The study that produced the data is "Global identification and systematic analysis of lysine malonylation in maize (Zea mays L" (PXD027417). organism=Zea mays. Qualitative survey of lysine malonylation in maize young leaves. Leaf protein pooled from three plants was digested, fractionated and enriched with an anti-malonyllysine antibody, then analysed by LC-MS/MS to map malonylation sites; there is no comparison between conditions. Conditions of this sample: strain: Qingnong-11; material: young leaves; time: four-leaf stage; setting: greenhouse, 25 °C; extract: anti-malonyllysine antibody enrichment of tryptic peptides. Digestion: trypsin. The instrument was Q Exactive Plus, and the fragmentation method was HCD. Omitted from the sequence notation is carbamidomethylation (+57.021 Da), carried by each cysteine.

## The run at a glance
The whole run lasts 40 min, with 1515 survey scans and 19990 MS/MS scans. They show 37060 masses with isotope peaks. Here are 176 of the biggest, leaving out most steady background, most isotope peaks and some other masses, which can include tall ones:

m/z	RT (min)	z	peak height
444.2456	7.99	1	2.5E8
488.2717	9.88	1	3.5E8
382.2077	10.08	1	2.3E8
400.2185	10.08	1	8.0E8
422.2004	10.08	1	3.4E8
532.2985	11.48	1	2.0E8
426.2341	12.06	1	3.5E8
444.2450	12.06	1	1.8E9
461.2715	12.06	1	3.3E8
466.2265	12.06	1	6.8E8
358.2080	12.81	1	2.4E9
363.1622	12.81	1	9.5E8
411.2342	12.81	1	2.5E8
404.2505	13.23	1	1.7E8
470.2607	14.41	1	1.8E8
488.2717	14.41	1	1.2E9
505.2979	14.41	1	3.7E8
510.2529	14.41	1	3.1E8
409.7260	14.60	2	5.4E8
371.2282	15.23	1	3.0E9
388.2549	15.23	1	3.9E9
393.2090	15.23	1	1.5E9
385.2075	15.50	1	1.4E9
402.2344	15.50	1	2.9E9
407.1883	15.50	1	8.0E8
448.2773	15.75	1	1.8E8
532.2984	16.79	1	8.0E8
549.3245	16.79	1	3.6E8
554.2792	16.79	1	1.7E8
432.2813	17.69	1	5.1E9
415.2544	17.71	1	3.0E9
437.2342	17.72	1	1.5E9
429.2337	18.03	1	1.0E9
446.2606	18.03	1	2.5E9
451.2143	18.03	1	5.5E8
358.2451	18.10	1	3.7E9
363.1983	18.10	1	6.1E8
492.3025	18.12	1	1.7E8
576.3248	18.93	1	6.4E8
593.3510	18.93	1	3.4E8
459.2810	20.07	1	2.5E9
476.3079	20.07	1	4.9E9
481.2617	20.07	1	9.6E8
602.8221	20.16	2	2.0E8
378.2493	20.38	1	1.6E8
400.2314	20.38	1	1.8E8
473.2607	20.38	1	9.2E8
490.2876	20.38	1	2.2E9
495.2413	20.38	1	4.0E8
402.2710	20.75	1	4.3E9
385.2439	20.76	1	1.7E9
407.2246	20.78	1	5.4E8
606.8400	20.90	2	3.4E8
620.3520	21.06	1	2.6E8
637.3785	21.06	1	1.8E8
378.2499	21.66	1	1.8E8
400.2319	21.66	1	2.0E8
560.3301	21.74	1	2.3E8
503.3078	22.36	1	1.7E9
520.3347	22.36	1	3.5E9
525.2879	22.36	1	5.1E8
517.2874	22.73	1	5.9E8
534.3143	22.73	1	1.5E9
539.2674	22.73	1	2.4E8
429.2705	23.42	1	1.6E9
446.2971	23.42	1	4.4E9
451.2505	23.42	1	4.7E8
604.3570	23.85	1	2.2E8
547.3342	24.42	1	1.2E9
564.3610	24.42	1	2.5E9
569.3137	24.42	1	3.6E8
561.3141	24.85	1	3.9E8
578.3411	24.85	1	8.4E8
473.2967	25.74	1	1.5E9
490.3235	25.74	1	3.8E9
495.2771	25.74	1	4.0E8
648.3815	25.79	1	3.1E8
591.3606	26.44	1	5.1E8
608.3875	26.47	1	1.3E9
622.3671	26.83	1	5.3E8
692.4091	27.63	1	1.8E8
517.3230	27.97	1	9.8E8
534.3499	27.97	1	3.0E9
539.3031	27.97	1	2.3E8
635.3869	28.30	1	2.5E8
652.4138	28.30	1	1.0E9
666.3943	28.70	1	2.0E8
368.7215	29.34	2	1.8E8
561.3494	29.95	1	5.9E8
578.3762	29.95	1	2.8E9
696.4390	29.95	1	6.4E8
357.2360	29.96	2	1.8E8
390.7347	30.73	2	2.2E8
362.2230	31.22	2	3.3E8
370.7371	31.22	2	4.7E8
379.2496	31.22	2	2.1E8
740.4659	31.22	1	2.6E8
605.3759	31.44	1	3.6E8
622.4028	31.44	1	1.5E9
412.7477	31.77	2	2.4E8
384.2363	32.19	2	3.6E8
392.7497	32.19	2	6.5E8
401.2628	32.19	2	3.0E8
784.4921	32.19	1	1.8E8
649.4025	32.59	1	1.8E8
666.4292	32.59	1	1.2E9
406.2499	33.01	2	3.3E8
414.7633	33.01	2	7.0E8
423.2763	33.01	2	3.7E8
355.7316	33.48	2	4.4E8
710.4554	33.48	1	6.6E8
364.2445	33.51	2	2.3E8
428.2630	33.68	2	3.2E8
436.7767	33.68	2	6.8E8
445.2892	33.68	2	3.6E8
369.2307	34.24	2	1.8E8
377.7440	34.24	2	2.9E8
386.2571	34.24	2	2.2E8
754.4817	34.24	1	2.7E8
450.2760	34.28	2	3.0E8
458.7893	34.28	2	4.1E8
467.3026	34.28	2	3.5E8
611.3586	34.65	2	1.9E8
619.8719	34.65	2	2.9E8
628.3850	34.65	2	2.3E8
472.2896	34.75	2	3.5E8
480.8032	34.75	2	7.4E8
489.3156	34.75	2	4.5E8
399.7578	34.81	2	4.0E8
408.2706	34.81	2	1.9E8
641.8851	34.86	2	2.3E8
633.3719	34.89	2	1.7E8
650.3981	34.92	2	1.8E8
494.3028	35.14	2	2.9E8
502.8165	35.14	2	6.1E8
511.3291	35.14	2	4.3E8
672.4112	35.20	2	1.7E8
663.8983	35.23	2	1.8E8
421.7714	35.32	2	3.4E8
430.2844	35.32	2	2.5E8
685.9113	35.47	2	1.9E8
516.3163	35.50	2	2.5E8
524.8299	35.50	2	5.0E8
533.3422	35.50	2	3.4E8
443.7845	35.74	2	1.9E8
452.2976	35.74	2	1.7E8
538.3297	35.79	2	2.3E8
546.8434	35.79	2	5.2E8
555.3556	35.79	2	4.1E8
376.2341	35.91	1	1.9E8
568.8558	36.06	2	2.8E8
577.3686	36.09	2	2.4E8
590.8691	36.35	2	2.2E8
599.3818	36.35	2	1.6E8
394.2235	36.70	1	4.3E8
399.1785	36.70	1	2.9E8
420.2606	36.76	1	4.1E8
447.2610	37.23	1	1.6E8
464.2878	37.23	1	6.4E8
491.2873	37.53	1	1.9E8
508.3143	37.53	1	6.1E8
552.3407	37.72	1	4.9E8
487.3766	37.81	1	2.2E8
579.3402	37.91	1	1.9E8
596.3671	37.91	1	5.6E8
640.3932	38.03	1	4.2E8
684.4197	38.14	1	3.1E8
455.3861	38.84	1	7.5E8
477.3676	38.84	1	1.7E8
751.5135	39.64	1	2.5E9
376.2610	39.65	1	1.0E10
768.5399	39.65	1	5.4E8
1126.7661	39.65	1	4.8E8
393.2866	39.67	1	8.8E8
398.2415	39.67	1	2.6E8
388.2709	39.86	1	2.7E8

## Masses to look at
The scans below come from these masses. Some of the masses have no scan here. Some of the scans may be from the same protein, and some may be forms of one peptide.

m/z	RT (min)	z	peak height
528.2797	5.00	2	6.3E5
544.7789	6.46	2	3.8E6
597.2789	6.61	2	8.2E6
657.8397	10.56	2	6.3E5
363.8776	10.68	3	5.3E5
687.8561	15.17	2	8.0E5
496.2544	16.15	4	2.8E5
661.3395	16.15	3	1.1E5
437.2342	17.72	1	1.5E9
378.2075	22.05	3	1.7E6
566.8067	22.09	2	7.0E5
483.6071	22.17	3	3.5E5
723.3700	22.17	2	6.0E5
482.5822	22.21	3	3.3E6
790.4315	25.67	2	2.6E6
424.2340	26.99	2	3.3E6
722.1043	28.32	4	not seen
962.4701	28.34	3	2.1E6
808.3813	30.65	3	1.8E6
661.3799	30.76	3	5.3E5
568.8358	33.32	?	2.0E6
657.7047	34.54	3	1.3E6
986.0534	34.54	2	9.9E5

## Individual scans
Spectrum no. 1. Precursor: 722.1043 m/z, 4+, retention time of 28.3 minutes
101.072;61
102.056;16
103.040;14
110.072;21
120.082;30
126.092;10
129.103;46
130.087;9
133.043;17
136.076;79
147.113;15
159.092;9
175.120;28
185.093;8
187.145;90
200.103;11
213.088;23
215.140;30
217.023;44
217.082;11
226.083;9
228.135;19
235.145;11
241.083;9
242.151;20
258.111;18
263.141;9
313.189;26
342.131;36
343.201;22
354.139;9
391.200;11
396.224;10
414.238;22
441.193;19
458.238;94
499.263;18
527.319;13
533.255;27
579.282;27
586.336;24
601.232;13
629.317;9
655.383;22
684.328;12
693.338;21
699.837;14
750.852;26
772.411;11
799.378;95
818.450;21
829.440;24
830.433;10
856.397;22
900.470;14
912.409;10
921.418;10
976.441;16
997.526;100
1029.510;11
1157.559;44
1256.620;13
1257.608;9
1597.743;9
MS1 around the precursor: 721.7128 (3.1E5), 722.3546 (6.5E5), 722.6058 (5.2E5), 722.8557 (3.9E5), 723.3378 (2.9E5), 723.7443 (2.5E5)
Peaks accounted for:
mz,ion
101.072,immonium Q
102.056,immonium E
133.043,immonium C(cam)
136.076,immonium Y
159.092,immonium W
175.120,y1
185.093,int(PD-CO)
187.145,a2
200.103,int(QA)
213.088,int(PD)
215.140,b2
228.135,int(VQ)
235.145,int(YV-CO)
242.151,int(LQ)
258.111,int(QE)
263.141,int(YV)
313.189,int(LQA)
342.131,int(PDE)
343.201,b3
391.200,int(QYV)
396.224,b4-H2O
414.238,b4
441.193,int(PDEV)
458.238,y4
499.263,y9^2+
527.319,b5
533.255,y14^3+
579.282,y10^2+
586.336,y5
601.232,int(PDEVC)
655.383,b6
684.328,y12-H2O^2+
693.338,y12^2+
750.852,y13^2+
772.411,y6
799.378,y14^2+
818.450,b7
829.440,y7
830.433,y7 iso1
856.397,y15^2+
900.470,y8
912.409,y16-NH3^2+
976.441,y17-NH3^2+
997.526,y9
1157.559,y10
1256.620,y11
1257.608,y11 iso1
1597.743,y14
Sequence: TLQALQYVQENPDEVCPAGWKPGER
Conf.: confident

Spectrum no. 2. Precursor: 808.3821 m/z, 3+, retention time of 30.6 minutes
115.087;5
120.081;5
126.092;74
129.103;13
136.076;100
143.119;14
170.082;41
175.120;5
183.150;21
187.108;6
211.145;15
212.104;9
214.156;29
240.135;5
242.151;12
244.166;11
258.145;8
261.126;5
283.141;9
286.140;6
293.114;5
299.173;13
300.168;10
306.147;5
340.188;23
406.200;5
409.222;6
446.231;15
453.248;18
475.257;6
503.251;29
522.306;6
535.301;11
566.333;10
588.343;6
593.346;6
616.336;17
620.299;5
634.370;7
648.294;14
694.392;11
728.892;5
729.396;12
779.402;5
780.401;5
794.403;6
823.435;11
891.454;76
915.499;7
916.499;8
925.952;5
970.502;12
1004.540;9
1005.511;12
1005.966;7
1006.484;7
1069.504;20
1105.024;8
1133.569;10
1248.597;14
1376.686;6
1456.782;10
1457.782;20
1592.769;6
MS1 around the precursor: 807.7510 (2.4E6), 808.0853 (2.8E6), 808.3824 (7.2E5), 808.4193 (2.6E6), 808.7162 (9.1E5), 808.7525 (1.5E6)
Peaks accounted for:
mz,ion
120.081,immonium F
136.076,immonium Y
175.120,y1
187.108,a1
258.145,a2
286.140,b2
409.222,y3
522.306,y4
593.346,y5
694.392,y6
823.435,y7
970.502,y8
1069.504,y19^2+
1105.024,y20^2+
1133.569,y9
1248.597,y10
1376.686,y11
1592.769,y13
Sequence: K(+86.00)AGACSGLSEKDYFETALSFR
Conf.: confident

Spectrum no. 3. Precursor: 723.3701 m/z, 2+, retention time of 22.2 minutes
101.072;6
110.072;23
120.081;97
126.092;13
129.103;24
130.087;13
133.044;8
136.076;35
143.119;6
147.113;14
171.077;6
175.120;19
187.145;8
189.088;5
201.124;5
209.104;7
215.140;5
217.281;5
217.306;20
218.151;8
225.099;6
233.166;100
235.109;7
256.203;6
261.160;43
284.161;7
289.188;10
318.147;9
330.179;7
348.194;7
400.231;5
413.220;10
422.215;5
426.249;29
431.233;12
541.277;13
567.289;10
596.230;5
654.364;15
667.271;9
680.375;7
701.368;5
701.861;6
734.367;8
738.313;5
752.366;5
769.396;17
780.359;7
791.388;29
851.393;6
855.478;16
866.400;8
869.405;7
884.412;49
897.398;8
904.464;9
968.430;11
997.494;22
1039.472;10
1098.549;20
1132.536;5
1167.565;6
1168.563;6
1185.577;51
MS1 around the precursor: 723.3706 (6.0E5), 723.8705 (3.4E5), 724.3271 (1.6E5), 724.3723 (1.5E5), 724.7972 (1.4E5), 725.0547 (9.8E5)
Peaks accounted for:
mz,ion
110.072,immonium H
120.081,immonium F
129.103,y1-H2O
130.087,y1-NH3
147.113,y1
171.077,int(ST-H2O)
187.145,int(TI-CO)
189.088,int(ST)
201.124,y2-NH3
209.104,int(HA)
215.140,int(TI)
218.151,y2
233.166,a2
235.109,int(FS)
261.160,b2
289.188,y3
330.179,b3-H2O
348.194,b3
426.249,y4
431.233,b4-H2O
541.277,y5
654.364,y6
752.366,y7-NH3
769.396,y7
866.400,y8-H2O
884.412,y8
997.494,y9
1098.549,y10
1167.565,y11-H2O
1168.563,y11-NH3
1185.577,y11
Sequence: LFSTIDDLDHAAK
Conf.: confident

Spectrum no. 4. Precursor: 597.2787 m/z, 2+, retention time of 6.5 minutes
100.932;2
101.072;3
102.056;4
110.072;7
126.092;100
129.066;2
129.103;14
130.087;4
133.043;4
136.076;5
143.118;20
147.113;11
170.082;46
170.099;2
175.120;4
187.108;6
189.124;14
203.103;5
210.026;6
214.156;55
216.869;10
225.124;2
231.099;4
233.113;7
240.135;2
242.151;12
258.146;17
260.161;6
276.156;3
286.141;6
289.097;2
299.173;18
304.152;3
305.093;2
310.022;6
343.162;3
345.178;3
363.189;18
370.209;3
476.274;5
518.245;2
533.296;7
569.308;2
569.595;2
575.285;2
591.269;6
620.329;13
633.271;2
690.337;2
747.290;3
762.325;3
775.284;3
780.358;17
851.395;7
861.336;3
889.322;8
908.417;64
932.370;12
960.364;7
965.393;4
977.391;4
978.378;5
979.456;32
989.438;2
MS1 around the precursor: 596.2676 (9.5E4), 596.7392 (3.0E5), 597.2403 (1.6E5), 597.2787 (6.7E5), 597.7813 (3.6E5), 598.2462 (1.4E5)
Peaks accounted for:
mz,ion
102.056,immonium E
129.103,y1-H2O
130.087,y1-NH3
133.043,immonium C(cam)
147.113,y1
187.108,a1
258.146,a2
276.156,y2
286.141,b2
289.097,int(GAC)
305.093,int(CSG)
343.162,b3
345.178,y3-H2O
363.189,y3
476.274,y4
533.296,y5
620.329,y6
780.358,y7
851.395,y8
908.417,y9
979.456,y10
Sequence: K(+86.00)AGACSGLSEK
Conf.: confident

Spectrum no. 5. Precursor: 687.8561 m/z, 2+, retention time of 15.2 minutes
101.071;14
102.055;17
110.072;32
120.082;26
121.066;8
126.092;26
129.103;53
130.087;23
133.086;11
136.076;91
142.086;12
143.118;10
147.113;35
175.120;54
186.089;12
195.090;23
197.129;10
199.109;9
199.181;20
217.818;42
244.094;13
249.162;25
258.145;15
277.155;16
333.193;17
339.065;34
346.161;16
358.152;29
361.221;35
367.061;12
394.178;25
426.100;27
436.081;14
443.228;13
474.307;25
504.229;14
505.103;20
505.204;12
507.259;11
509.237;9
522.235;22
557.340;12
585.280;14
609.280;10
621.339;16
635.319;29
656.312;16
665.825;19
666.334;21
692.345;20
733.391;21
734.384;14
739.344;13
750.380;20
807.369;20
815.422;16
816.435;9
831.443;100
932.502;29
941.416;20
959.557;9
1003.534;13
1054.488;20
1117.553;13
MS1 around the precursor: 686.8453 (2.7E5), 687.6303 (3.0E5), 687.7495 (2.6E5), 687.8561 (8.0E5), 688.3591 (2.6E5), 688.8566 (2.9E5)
Peaks accounted for:
mz,ion
101.071,immonium Q
129.103,y1-H2O
130.087,y1-NH3
147.113,y1
258.145,b3
394.178,y3
443.228,b5
504.229,y4-H2O
505.204,y4-NH3
522.235,y4
635.319,y5
734.384,y6
831.443,y7
932.502,y8
1003.534,y9
1117.553,y10
Sequence: SGINATPVIQCSK
Conf.: confident

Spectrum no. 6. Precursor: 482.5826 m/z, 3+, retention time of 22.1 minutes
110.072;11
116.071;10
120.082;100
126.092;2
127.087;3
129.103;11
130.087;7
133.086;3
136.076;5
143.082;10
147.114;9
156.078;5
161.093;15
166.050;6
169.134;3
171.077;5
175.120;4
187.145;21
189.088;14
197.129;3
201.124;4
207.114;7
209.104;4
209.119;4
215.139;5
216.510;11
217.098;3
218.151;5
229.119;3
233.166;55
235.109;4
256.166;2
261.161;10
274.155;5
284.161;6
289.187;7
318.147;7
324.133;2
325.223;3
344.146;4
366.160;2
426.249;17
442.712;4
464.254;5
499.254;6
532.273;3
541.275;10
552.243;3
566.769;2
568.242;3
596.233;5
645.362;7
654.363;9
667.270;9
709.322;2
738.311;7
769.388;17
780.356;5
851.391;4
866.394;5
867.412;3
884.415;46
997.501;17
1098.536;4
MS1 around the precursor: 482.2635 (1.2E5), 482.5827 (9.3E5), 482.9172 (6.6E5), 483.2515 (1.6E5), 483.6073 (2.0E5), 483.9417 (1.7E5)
The same neutral mass as scan 3, at another charge and at about the same time. The peaks in common include scan 3's y2, y3, y4, y5, y6, y7, y8 and y9.
Peaks accounted for:
mz,ion
110.072,immonium H
120.082,immonium F
129.103,y1-H2O
130.087,y1-NH3
143.082,int(AA)
147.114,y1
161.093,int(ST-CO)
171.077,int(ST-H2O)
187.145,int(TI-CO)
189.088,int(ST)
197.129,int(TI-H2O)
201.124,y2-NH3
207.114,int(FS-CO)
209.104,int(HA)
215.139,int(TI)
217.098,int(FS-H2O)
218.151,y2
229.119,int(ID)
233.166,a2
235.109,int(FS)
261.161,b2
289.187,y3
324.133,int(DHA)
344.146,int(IDD)
426.249,y4
442.712,y8^2+
499.254,y9^2+
541.275,y5
654.363,y6
769.388,y7
884.415,y8
997.501,y9
Sequence: LFSTIDDLDHAAK
Conf.: confident

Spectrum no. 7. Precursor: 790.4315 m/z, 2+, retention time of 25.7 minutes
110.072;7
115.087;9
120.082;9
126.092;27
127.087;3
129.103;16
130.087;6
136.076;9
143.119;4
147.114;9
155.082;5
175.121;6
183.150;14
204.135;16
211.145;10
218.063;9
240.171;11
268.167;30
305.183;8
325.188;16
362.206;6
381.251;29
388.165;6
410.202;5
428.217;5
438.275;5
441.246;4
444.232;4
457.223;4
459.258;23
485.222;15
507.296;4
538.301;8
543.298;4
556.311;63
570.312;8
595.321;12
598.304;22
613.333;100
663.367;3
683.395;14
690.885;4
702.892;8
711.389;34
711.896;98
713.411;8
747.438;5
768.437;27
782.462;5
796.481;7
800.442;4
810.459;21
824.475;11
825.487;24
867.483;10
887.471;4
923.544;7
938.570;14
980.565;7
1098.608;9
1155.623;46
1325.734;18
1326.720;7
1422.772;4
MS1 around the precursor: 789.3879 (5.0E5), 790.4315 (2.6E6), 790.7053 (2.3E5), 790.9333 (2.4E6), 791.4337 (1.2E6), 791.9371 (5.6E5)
Peaks accounted for:
mz,ion
129.103,y1-H2O
130.087,y1-NH3
147.114,y1
183.150,a2
204.135,y2
211.145,b2
305.183,y3
362.206,y4
410.202,int(PPGTG)
441.246,y5-H2O
444.232,int(GCLL)
459.258,y5
538.301,y6-H2O
556.311,y6
595.321,y7-H2O
613.333,y7
825.487,y9
938.570,y10
1098.608,y11
1155.623,y12
Sequence: IPK(+86.00)GCLLVGPPGTGK
Conf.: confident

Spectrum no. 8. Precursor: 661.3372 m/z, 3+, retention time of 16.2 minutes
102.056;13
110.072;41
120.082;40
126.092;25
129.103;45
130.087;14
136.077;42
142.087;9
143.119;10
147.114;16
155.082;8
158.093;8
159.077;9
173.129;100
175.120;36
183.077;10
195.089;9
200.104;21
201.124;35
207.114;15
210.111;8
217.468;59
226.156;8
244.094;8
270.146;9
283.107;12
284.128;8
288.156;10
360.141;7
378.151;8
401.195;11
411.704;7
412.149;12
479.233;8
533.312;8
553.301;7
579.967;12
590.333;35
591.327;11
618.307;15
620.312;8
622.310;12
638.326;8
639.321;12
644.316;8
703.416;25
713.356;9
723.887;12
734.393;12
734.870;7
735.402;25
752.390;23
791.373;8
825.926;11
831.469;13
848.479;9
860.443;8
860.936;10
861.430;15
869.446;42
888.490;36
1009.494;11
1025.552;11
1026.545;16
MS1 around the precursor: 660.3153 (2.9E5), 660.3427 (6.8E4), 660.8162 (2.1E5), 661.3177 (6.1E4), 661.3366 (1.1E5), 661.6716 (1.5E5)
Peaks accounted for:
mz,ion
110.072,immonium H
120.082,immonium F
158.093,y1-NH3
173.129,a2
175.120,y1
201.124,b2
270.146,b3-H2O
288.156,b3
479.233,b8^2+
533.312,y5
590.333,y6
591.327,y6 iso1
620.312,y11^2+
703.416,y7
831.469,y8
888.490,y9
1025.552,y10
Sequence: SLSFGHNK(+86.00)HGQLGTGSLR
Conf.: confident

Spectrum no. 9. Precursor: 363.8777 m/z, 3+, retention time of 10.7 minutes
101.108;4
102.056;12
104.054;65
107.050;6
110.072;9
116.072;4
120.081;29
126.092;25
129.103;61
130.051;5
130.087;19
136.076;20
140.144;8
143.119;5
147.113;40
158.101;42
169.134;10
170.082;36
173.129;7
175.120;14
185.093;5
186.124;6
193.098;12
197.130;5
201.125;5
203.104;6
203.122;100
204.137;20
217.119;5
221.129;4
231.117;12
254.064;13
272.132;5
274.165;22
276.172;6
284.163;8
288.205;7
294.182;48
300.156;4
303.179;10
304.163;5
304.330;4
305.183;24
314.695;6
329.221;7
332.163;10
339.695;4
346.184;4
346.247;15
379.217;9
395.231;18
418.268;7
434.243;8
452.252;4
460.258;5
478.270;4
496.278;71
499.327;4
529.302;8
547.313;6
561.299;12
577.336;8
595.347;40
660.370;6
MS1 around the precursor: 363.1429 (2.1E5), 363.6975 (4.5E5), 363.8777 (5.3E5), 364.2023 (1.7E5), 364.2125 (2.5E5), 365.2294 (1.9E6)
Peaks accounted for:
mz,ion
101.108,a1
102.056,immonium E
129.103,y1-H2O
130.087,y1-NH3
147.113,y1
186.124,y2-H2O
201.125,y4-NH3^2+
204.137,y2
274.165,y5^2+
305.183,y3
329.221,b3
418.268,y4
529.302,y5-H2O
547.313,y5
Sequence: KSLK(+86.00)ELTGK
Conf.: leaning
Other candidates: K(+86.00)SLKELTGK - doubtful

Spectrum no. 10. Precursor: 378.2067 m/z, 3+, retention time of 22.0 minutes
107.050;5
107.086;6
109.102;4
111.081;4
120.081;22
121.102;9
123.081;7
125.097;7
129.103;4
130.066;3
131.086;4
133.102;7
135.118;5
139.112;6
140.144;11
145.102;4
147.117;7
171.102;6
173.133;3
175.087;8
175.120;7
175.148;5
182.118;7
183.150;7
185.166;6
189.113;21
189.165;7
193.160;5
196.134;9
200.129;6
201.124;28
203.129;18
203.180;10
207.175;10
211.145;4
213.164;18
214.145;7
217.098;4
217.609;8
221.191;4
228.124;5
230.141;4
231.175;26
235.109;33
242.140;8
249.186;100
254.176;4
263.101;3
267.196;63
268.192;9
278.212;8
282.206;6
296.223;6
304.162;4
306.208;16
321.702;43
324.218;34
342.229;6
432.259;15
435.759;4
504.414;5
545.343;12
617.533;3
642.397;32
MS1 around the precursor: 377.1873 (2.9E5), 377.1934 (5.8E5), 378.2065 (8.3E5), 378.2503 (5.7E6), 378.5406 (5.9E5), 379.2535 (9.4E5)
Peaks accounted for:
mz,ion
120.081,immonium F
175.120,y1
235.109,a2
263.101,b2
304.162,y2
321.702,y5^2+
432.259,y3
435.759,y7^2+
545.343,y4
642.397,y5
Sequence: DFDLPLKER
Conf.: confident

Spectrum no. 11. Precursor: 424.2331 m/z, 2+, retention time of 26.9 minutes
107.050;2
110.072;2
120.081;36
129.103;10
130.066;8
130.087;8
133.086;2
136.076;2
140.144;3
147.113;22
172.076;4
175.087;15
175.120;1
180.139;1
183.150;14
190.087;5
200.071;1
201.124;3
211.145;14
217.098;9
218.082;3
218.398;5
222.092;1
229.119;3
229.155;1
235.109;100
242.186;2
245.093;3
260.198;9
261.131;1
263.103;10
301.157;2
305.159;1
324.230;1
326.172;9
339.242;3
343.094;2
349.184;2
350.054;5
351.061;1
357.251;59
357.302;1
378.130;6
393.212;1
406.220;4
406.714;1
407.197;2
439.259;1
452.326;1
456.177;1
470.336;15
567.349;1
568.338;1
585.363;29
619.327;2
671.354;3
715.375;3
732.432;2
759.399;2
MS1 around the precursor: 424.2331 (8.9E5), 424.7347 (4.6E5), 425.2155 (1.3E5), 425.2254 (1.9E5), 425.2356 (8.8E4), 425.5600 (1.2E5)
Against scan 10, the neutral mass is about 285.15 Da lighter. Recurring here: scan 10's b2. Shifted by that mass: scan 10's y3 to 147.113 (y1 here), y4 to 260.198 (y2 here), y5 to 357.251 (y3 here).
Peaks accounted for:
mz,ion
120.081,immonium F
129.103,y1-H2O
130.087,y1-NH3
147.113,y1
183.150,int(LP-CO)
201.124,int(DL-CO)
211.145,int(LP)
229.119,int(DL)
235.109,a2
242.186,y2-H2O
245.093,b2-H2O
260.198,y2
263.103,b2
324.230,int(LPL)
326.172,int(DLP)
339.242,y3-H2O
357.251,y3
378.130,b3
439.259,int(DLPL)
452.326,y4-H2O
470.336,y4
567.349,y5-H2O
568.338,y5-NH3
585.363,y5
732.432,y6
Sequence: DFDLPLK
Conf.: confident

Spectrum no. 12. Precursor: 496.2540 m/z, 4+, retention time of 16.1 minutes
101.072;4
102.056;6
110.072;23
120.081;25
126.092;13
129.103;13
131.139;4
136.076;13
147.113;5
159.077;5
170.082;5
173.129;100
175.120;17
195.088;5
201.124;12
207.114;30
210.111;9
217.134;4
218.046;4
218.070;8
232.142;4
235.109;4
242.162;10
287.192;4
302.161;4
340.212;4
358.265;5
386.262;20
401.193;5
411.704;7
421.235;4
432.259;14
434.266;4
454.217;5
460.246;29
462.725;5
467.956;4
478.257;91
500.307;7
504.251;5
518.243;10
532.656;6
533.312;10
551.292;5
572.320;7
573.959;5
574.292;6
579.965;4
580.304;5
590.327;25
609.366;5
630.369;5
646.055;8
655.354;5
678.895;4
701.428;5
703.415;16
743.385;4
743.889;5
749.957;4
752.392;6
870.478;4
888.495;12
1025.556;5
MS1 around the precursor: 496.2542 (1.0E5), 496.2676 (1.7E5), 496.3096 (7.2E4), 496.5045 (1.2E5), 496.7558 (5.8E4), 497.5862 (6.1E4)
The same neutral mass as scan 8, in a different charge state and at about the same time. The peaks in common include that scan's b2, y1, y5, y6, y7, y9 and y10.
Peaks accounted for:
mz,ion
101.072,immonium Q
110.072,immonium H
120.081,immonium F
173.129,a2
175.120,y1
201.124,b2
432.259,y4
533.312,y5
572.320,y6-H2O
590.327,y6
703.415,y7
870.478,y9-H2O
888.495,y9
1025.556,y10
Sequence: SLSFGHNK(+86.00)HGQLGTGSLR
Conf.: fairly confident

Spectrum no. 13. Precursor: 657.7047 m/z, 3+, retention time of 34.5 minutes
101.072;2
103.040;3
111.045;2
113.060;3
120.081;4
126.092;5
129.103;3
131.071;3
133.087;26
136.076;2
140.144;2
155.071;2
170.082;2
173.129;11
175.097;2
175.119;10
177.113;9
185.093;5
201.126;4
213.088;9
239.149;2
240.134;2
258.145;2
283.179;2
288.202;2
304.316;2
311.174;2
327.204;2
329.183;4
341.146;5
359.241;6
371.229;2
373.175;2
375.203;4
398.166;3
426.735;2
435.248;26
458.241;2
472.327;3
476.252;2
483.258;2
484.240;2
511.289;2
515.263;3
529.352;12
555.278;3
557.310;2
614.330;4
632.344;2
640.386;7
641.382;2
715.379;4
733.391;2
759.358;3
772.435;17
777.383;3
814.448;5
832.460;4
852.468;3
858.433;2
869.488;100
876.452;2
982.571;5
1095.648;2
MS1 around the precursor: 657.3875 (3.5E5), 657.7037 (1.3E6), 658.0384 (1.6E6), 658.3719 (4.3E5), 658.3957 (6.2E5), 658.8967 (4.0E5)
Peaks accounted for:
mz,ion
101.072,immonium Q
120.081,immonium F
173.129,a2
175.119,y1
185.093,int(PD-CO)
201.126,b2
213.088,int(PD)
288.202,y2
341.146,int(PDQ)
359.241,y3
373.175,int(SK(+86.00)A)
375.203,int(AFGV)
398.166,int(PDQG)
426.735,y8-NH3^2+
435.248,y8^2+
472.327,y4
484.240,b4-H2O
529.352,y5
555.278,b5-H2O
640.386,y6-NH3
641.382,y6-NH3 iso1
772.435,y7
777.383,b7
852.468,y8-NH3
858.433,b8-H2O
869.488,y8
876.452,b8
982.571,y9
1095.648,y10
Sequence: SISK(+86.00)AFGVLIPDQGIALR
Conf.: confident

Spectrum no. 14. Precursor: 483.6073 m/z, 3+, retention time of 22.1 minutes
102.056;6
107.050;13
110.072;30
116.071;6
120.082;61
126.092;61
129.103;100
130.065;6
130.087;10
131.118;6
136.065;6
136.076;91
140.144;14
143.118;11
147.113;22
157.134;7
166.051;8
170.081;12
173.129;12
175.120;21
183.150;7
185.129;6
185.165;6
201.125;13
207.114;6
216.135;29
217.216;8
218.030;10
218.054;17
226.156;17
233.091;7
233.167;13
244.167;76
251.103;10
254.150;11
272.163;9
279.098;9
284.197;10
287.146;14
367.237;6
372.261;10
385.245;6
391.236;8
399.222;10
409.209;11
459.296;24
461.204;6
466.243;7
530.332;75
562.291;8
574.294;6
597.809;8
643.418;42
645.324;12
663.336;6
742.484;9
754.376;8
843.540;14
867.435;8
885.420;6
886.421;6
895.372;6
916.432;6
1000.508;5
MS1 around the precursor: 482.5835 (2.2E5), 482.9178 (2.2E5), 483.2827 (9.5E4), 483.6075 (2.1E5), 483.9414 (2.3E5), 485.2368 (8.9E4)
Peaks accounted for:
mz,ion
129.103,y1-H2O
130.087,y1-NH3
136.076,immonium Y
147.113,y1
226.156,y2-H2O
244.167,y2
251.103,a2
254.150,int(IAS-H2O)
272.163,int(IAS)
279.098,b2
284.197,int(VIA)
372.261,y3
385.245,int(TVIA)
459.296,y4
530.332,y5
643.418,y6
742.484,y7
843.540,y8
Sequence: YDLK(+86.00)TVIASKPK
Conf.: confident

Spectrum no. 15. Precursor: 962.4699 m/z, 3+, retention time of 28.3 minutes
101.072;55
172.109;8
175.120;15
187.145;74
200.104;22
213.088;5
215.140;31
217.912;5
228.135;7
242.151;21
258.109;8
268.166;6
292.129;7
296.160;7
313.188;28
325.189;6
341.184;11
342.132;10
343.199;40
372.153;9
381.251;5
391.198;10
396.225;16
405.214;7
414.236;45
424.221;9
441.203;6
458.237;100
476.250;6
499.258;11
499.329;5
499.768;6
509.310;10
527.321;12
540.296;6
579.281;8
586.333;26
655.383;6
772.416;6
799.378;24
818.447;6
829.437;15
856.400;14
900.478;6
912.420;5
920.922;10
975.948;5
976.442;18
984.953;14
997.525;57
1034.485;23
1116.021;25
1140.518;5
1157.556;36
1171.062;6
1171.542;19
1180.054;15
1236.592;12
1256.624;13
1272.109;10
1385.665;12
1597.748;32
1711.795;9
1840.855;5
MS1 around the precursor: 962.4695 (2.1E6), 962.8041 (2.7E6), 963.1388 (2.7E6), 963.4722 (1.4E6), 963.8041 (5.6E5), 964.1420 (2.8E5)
The same neutral mass as scan 1, at another charge and at about the same time. Shared peaks include scan 1's y8, y9, y10, y10^2+, y11, y14, y14^2+ and y15^2+.
Peaks accounted for:
mz,ion
101.072,immonium Q
172.109,int(QA-CO)
175.120,y1
187.145,a2
200.104,int(QA)
213.088,int(PD)
215.140,b2
228.135,int(VQ)
242.151,int(LQ)
258.109,int(QE)
292.129,int(QY)
313.188,int(LQA)
325.189,b3-H2O
342.132,int(PDE)
343.199,b3
372.153,int(QEN)
391.198,int(QYV)
396.225,b4-H2O
405.214,int(LQY)
414.236,b4
441.203,int(PDEV)
458.237,y4
476.250,int(ALQY)
499.329,a5
509.310,b5-H2O
527.321,b5
540.296,int(PAGWK)
579.281,y10^2+
586.333,y5
655.383,b6
772.416,y6
799.378,y14^2+
818.447,b7
829.437,y7
856.400,y15^2+
900.478,y8
920.922,y16^2+
975.948,y17-H2O^2+
976.442,y17-NH3^2+
984.953,y17^2+
997.525,y9
1034.485,y18^2+
1116.021,y19^2+
1157.556,y10
1171.542,y20-NH3^2+
1180.054,y20^2+
1236.592,y21^2+
1256.624,y11
1272.109,y22^2+
1597.748,y14
1711.795,y15
Sequence: TLQALQYVQENPDEVCPAGWKPGER
Conf.: confident

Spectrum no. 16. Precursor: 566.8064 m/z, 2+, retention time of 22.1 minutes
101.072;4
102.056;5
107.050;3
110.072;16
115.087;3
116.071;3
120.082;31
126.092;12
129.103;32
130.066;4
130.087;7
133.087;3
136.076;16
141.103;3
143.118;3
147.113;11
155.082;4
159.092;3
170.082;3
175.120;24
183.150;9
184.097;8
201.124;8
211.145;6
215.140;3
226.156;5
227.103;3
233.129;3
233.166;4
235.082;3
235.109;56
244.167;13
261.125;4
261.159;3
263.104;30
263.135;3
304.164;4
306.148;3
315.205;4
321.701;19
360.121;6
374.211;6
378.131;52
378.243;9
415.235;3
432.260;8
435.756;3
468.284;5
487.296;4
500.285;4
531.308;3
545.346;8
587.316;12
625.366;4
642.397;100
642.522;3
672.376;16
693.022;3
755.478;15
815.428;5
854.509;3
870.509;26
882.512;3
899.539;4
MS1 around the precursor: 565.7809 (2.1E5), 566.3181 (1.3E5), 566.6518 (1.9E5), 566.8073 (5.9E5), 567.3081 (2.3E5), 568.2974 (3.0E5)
Same neutral mass as scan 10, at another charge and at about the same time. Recurring here: scan 10's b2, y1, y2, y3, y4, y5, y5^2+ and y7^2+.
Peaks accounted for:
mz,ion
102.056,immonium E
120.082,immonium F
175.120,y1
183.150,int(LP-CO)
211.145,int(LP)
235.109,a2
263.104,b2
304.164,y2
321.701,y5^2+
360.121,b3-H2O
378.131,b3
378.243,y6^2+
415.235,b7^2+
432.260,y3
435.756,y7^2+
468.284,int(PLKE)
500.285,y8-H2O^2+
545.346,y4
625.366,y5-NH3
642.397,y5
755.478,y6
870.509,y7
Sequence: DFDLPLKER
Conf.: confident

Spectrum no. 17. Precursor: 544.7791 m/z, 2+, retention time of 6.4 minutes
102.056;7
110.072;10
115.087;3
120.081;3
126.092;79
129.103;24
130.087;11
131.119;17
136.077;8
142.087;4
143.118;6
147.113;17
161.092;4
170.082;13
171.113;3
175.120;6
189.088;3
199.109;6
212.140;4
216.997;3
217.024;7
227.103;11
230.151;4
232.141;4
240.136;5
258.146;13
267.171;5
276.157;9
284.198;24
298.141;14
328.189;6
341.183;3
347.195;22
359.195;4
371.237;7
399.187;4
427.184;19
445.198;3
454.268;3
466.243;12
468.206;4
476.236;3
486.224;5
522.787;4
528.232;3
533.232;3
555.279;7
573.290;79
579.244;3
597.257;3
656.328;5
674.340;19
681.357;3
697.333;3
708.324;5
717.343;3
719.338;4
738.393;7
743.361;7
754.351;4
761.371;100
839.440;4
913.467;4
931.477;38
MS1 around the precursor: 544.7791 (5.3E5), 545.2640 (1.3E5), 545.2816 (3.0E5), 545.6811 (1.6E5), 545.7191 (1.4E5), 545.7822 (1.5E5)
Peaks accounted for:
mz,ion
102.056,immonium E
129.103,y1-H2O
130.087,y1-NH3
147.113,y1
161.092,int(ST-CO)
171.113,int(TP-CO)
189.088,int(ST)
199.109,int(TP)
227.103,int(PE)
258.146,y2-H2O
276.157,y2
298.141,int(PEA)
328.189,b2
347.195,y3
399.187,int(TPEA)
427.184,int(PEAE)
476.236,y4
555.279,y5-H2O
573.290,y5
656.328,y6-H2O
674.340,y6
743.361,y7-H2O
761.371,y7
Sequence: IK(+86.00)STPEAEK
Conf.: confident

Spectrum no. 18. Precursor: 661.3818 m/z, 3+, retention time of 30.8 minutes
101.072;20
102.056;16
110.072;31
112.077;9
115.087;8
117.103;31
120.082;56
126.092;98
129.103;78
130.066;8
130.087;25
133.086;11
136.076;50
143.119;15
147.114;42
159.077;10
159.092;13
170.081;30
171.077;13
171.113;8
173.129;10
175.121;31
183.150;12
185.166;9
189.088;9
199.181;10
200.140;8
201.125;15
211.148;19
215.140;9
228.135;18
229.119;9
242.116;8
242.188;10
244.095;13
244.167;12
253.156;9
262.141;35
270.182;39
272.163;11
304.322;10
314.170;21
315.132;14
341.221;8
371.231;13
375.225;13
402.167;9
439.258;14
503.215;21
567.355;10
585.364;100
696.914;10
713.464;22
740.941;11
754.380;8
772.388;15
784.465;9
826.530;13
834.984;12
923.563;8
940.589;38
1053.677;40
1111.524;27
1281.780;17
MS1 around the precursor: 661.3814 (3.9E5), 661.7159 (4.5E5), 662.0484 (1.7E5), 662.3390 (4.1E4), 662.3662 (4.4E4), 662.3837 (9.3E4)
Peaks accounted for:
mz,ion
101.072,immonium Q
129.103,y1-H2O
130.087,y1-NH3
147.114,y1
262.141,y2
314.170,b2
315.132,int(AQD)
341.221,int(IIN)
375.225,y3
402.167,int(SAQD)
439.258,int(PLID)
567.355,y5-H2O
585.364,y5
696.914,y12-NH3^2+
713.464,y6
740.941,y13^2+
784.465,y14^2+
826.530,y7
834.984,y15^2+
923.563,y8-NH3
940.589,y8
1053.677,y9
1281.780,y11
Sequence: VK(+86.00)TSAQDIINLKPLIDK
Conf.: confident

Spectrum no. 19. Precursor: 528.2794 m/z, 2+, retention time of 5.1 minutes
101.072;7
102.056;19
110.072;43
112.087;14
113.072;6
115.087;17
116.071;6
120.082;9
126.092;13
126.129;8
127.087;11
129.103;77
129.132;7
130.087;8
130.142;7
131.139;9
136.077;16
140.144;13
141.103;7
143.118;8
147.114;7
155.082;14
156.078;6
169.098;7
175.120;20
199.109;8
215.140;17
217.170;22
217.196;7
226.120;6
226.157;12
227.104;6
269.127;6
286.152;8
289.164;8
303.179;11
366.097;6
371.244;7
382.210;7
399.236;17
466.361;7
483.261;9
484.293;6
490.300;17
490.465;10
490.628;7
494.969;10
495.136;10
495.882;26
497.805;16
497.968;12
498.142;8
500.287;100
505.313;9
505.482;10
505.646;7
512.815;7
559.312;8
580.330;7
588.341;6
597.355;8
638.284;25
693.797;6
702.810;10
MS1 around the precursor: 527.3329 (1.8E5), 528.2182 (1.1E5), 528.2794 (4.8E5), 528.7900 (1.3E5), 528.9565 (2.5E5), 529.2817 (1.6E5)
Peaks accounted for: none made
Sequence: no confident match

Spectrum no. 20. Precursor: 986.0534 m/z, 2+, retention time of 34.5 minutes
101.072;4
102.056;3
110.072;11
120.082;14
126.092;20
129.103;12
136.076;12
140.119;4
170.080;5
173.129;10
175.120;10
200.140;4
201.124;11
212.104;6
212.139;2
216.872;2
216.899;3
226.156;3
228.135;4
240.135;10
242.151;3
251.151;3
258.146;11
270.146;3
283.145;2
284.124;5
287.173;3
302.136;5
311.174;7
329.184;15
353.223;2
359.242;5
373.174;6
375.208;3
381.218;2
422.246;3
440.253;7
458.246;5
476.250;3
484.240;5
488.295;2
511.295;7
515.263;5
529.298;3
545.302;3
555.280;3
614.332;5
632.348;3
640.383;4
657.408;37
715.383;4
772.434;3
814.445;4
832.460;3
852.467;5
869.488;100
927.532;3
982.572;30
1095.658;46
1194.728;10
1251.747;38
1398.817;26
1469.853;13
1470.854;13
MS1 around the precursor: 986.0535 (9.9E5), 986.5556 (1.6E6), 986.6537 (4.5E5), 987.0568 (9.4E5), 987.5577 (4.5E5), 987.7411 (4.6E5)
Same neutral mass as scan 13, at another charge and at about the same time. Shared peaks include scan 13's b2, y1, y3, y7, y8, y9 and y10.
Peaks accounted for:
mz,ion
101.072,immonium Q
120.082,immonium F
173.129,a2
175.120,y1
201.124,b2
242.151,int(GIA)
270.146,b3-H2O
284.124,int(SK(+86.00)-H2O)
302.136,int(SK(+86.00))
359.242,y3
373.174,int(SK(+86.00)A)
375.208,int(AFGV)
484.240,b4-H2O
555.280,b5-H2O
640.383,y6-NH3
657.408,y6
772.434,y7
852.467,y8-NH3
869.488,y8
982.572,y9
1095.658,y10
1194.728,y11
1251.747,y12
1398.817,y13
1469.853,y14
1470.854,y14 iso1
Sequence: SISK(+86.00)AFGVLIPDQGIALR
Conf.: confident

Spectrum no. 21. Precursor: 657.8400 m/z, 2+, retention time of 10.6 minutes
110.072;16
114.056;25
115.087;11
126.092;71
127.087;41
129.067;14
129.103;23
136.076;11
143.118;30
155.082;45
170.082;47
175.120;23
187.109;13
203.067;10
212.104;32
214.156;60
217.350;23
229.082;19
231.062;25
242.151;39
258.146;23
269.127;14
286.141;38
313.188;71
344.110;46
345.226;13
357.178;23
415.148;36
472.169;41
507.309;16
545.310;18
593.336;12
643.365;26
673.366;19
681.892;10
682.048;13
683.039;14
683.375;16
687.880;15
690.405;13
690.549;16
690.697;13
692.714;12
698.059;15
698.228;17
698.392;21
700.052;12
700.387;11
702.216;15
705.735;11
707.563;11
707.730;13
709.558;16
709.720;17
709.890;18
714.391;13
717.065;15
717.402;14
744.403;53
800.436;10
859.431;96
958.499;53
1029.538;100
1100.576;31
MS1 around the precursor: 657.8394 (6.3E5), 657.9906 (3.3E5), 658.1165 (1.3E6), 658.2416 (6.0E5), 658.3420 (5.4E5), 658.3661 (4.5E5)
Peaks accounted for:
mz,ion
175.120,y1
187.109,a1
242.151,int(AAV)
258.146,a2
286.141,b2
345.226,y3
357.178,b3
545.310,y5
673.366,y6
744.403,y7
859.431,y8
958.499,y9
1029.538,y10
1100.576,y11
Sequence: K(+86.00)AAVDAQAEAVR
Conf.: confident

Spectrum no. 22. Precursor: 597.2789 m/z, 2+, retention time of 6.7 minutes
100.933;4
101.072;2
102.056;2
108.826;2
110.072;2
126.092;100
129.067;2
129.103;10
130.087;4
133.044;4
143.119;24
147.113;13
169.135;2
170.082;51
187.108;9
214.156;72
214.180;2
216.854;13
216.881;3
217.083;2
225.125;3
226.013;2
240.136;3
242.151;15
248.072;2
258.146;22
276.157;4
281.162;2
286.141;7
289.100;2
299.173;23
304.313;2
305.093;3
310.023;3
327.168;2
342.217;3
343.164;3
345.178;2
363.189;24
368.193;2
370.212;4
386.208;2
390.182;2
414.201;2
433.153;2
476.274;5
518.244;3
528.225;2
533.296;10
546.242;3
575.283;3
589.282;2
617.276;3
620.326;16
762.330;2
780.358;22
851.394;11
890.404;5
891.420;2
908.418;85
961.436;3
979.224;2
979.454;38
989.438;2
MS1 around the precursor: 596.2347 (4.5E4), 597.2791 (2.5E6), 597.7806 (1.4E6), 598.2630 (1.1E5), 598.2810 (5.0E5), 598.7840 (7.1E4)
Same precursor as scan 4 and at about the same time. Recurring here: scan 4's y3, y4, y5, y6, y7, y8, y9 and y10.
Peaks accounted for:
mz,ion
101.072,int(AG-CO)
102.056,immonium E
129.067,int(AG)
129.103,y1-H2O
130.087,y1-NH3
133.044,immonium C(cam)
147.113,y1
187.108,a1
217.083,int(SE)
248.072,int(CS)
258.146,a2
276.157,y2
286.141,b2
289.100,int(GAC)
305.093,int(CSG)
343.164,b3
345.178,y3-H2O
363.189,y3
386.208,a4
414.201,b4
476.274,y4
533.296,y5
620.326,y6
780.358,y7
851.394,y8
890.404,y9-H2O
891.420,y9-H2O iso1
908.418,y9
961.436,y10-H2O
979.454,y10
Sequence: K(+86.00)AGACSGLSEK
Conf.: confident

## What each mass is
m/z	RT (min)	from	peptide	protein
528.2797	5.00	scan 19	no label	-
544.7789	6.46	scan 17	IK(+86.00)STPEAEK	PSBQ1
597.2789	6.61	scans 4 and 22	K(+86.00)AGACSGLSEK	RNALX
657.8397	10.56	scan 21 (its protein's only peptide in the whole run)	K(+86.00)AAVDAQAEAVR	glycine--tRNA ligase (A0A3L6EZC3) (rests on one peptide)
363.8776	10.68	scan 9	KSLK(+86.00)ELTGK (site uncertain)	PSBQ1 (or a close relative)
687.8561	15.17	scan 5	SGINATPVIQCSK	RNALX
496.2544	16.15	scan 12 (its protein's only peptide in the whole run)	SLSFGHNK(+86.00)HGQLGTGSLR	Rcc2 (rests on one peptide)
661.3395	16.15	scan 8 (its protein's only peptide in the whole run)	SLSFGHNK(+86.00)HGQLGTGSLR	Rcc2 (rests on one peptide)
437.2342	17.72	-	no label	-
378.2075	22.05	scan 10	DFDLPLKER	PSBQ1 (or a close relative)
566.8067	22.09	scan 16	DFDLPLKER	PSBQ1 (or a close relative)
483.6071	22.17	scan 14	YDLK(+86.00)TVIASKPK	PSBQ1 (or a close relative)
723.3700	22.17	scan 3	LFSTIDDLDHAAK	PSBQ1 (or a close relative)
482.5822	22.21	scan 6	LFSTIDDLDHAAK	PSBQ1 (or a close relative)
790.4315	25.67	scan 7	IPK(+86.00)GCLLVGPPGTGK	FTSH1
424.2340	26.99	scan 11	DFDLPLK	PSBQ1 (or a close relative)
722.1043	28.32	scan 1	TLQALQYVQENPDEVCPAGWKPGER	2-Cys peroxiredoxin BAS1, chloroplastic (A0A3L6ERA8)
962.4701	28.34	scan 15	TLQALQYVQENPDEVCPAGWKPGER	2-Cys peroxiredoxin BAS1, chloroplastic (A0A3L6ERA8)
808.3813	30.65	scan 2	K(+86.00)AGACSGLSEKDYFETALSFR	RNALX
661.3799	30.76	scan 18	VK(+86.00)TSAQDIINLKPLIDK	PSBQ1 (or a close relative)
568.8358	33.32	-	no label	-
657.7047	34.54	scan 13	SISK(+86.00)AFGVLIPDQGIALR	2-Cys peroxiredoxin BAS1, chloroplastic (A0A3L6ERA8)
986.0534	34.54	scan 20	SISK(+86.00)AFGVLIPDQGIALR	2-Cys peroxiredoxin BAS1, chloroplastic (A0A3L6ERA8)

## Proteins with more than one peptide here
- Scans 1, 13, 15 and 20: 2 peptides of 2-Cys peroxiredoxin BAS1, chloroplastic (BAS1_1, A0A3L6ERA8). These scans cover residues 172-189 and 220-244 of its 260 residues.
- Scans 2, 4, 5 and 22: 3 peptides of Intracellular ribonuclease LX (RNALX, A0A3L6DWE3). These scans cover residues 146-166 and 198-210 of its 276 residues.
- Scans 3, 6, 9, 10, 11, 14, 16, 17 and 18: 7 peptides of Oxygen-evolving enhancer protein 3-1, chloroplastic (PSBQ1, Q41048). These scans cover residues 97-105, 120-136, 155-166 and 170-200 of its 217 residues. 6 of the peptides could also come from a close relative.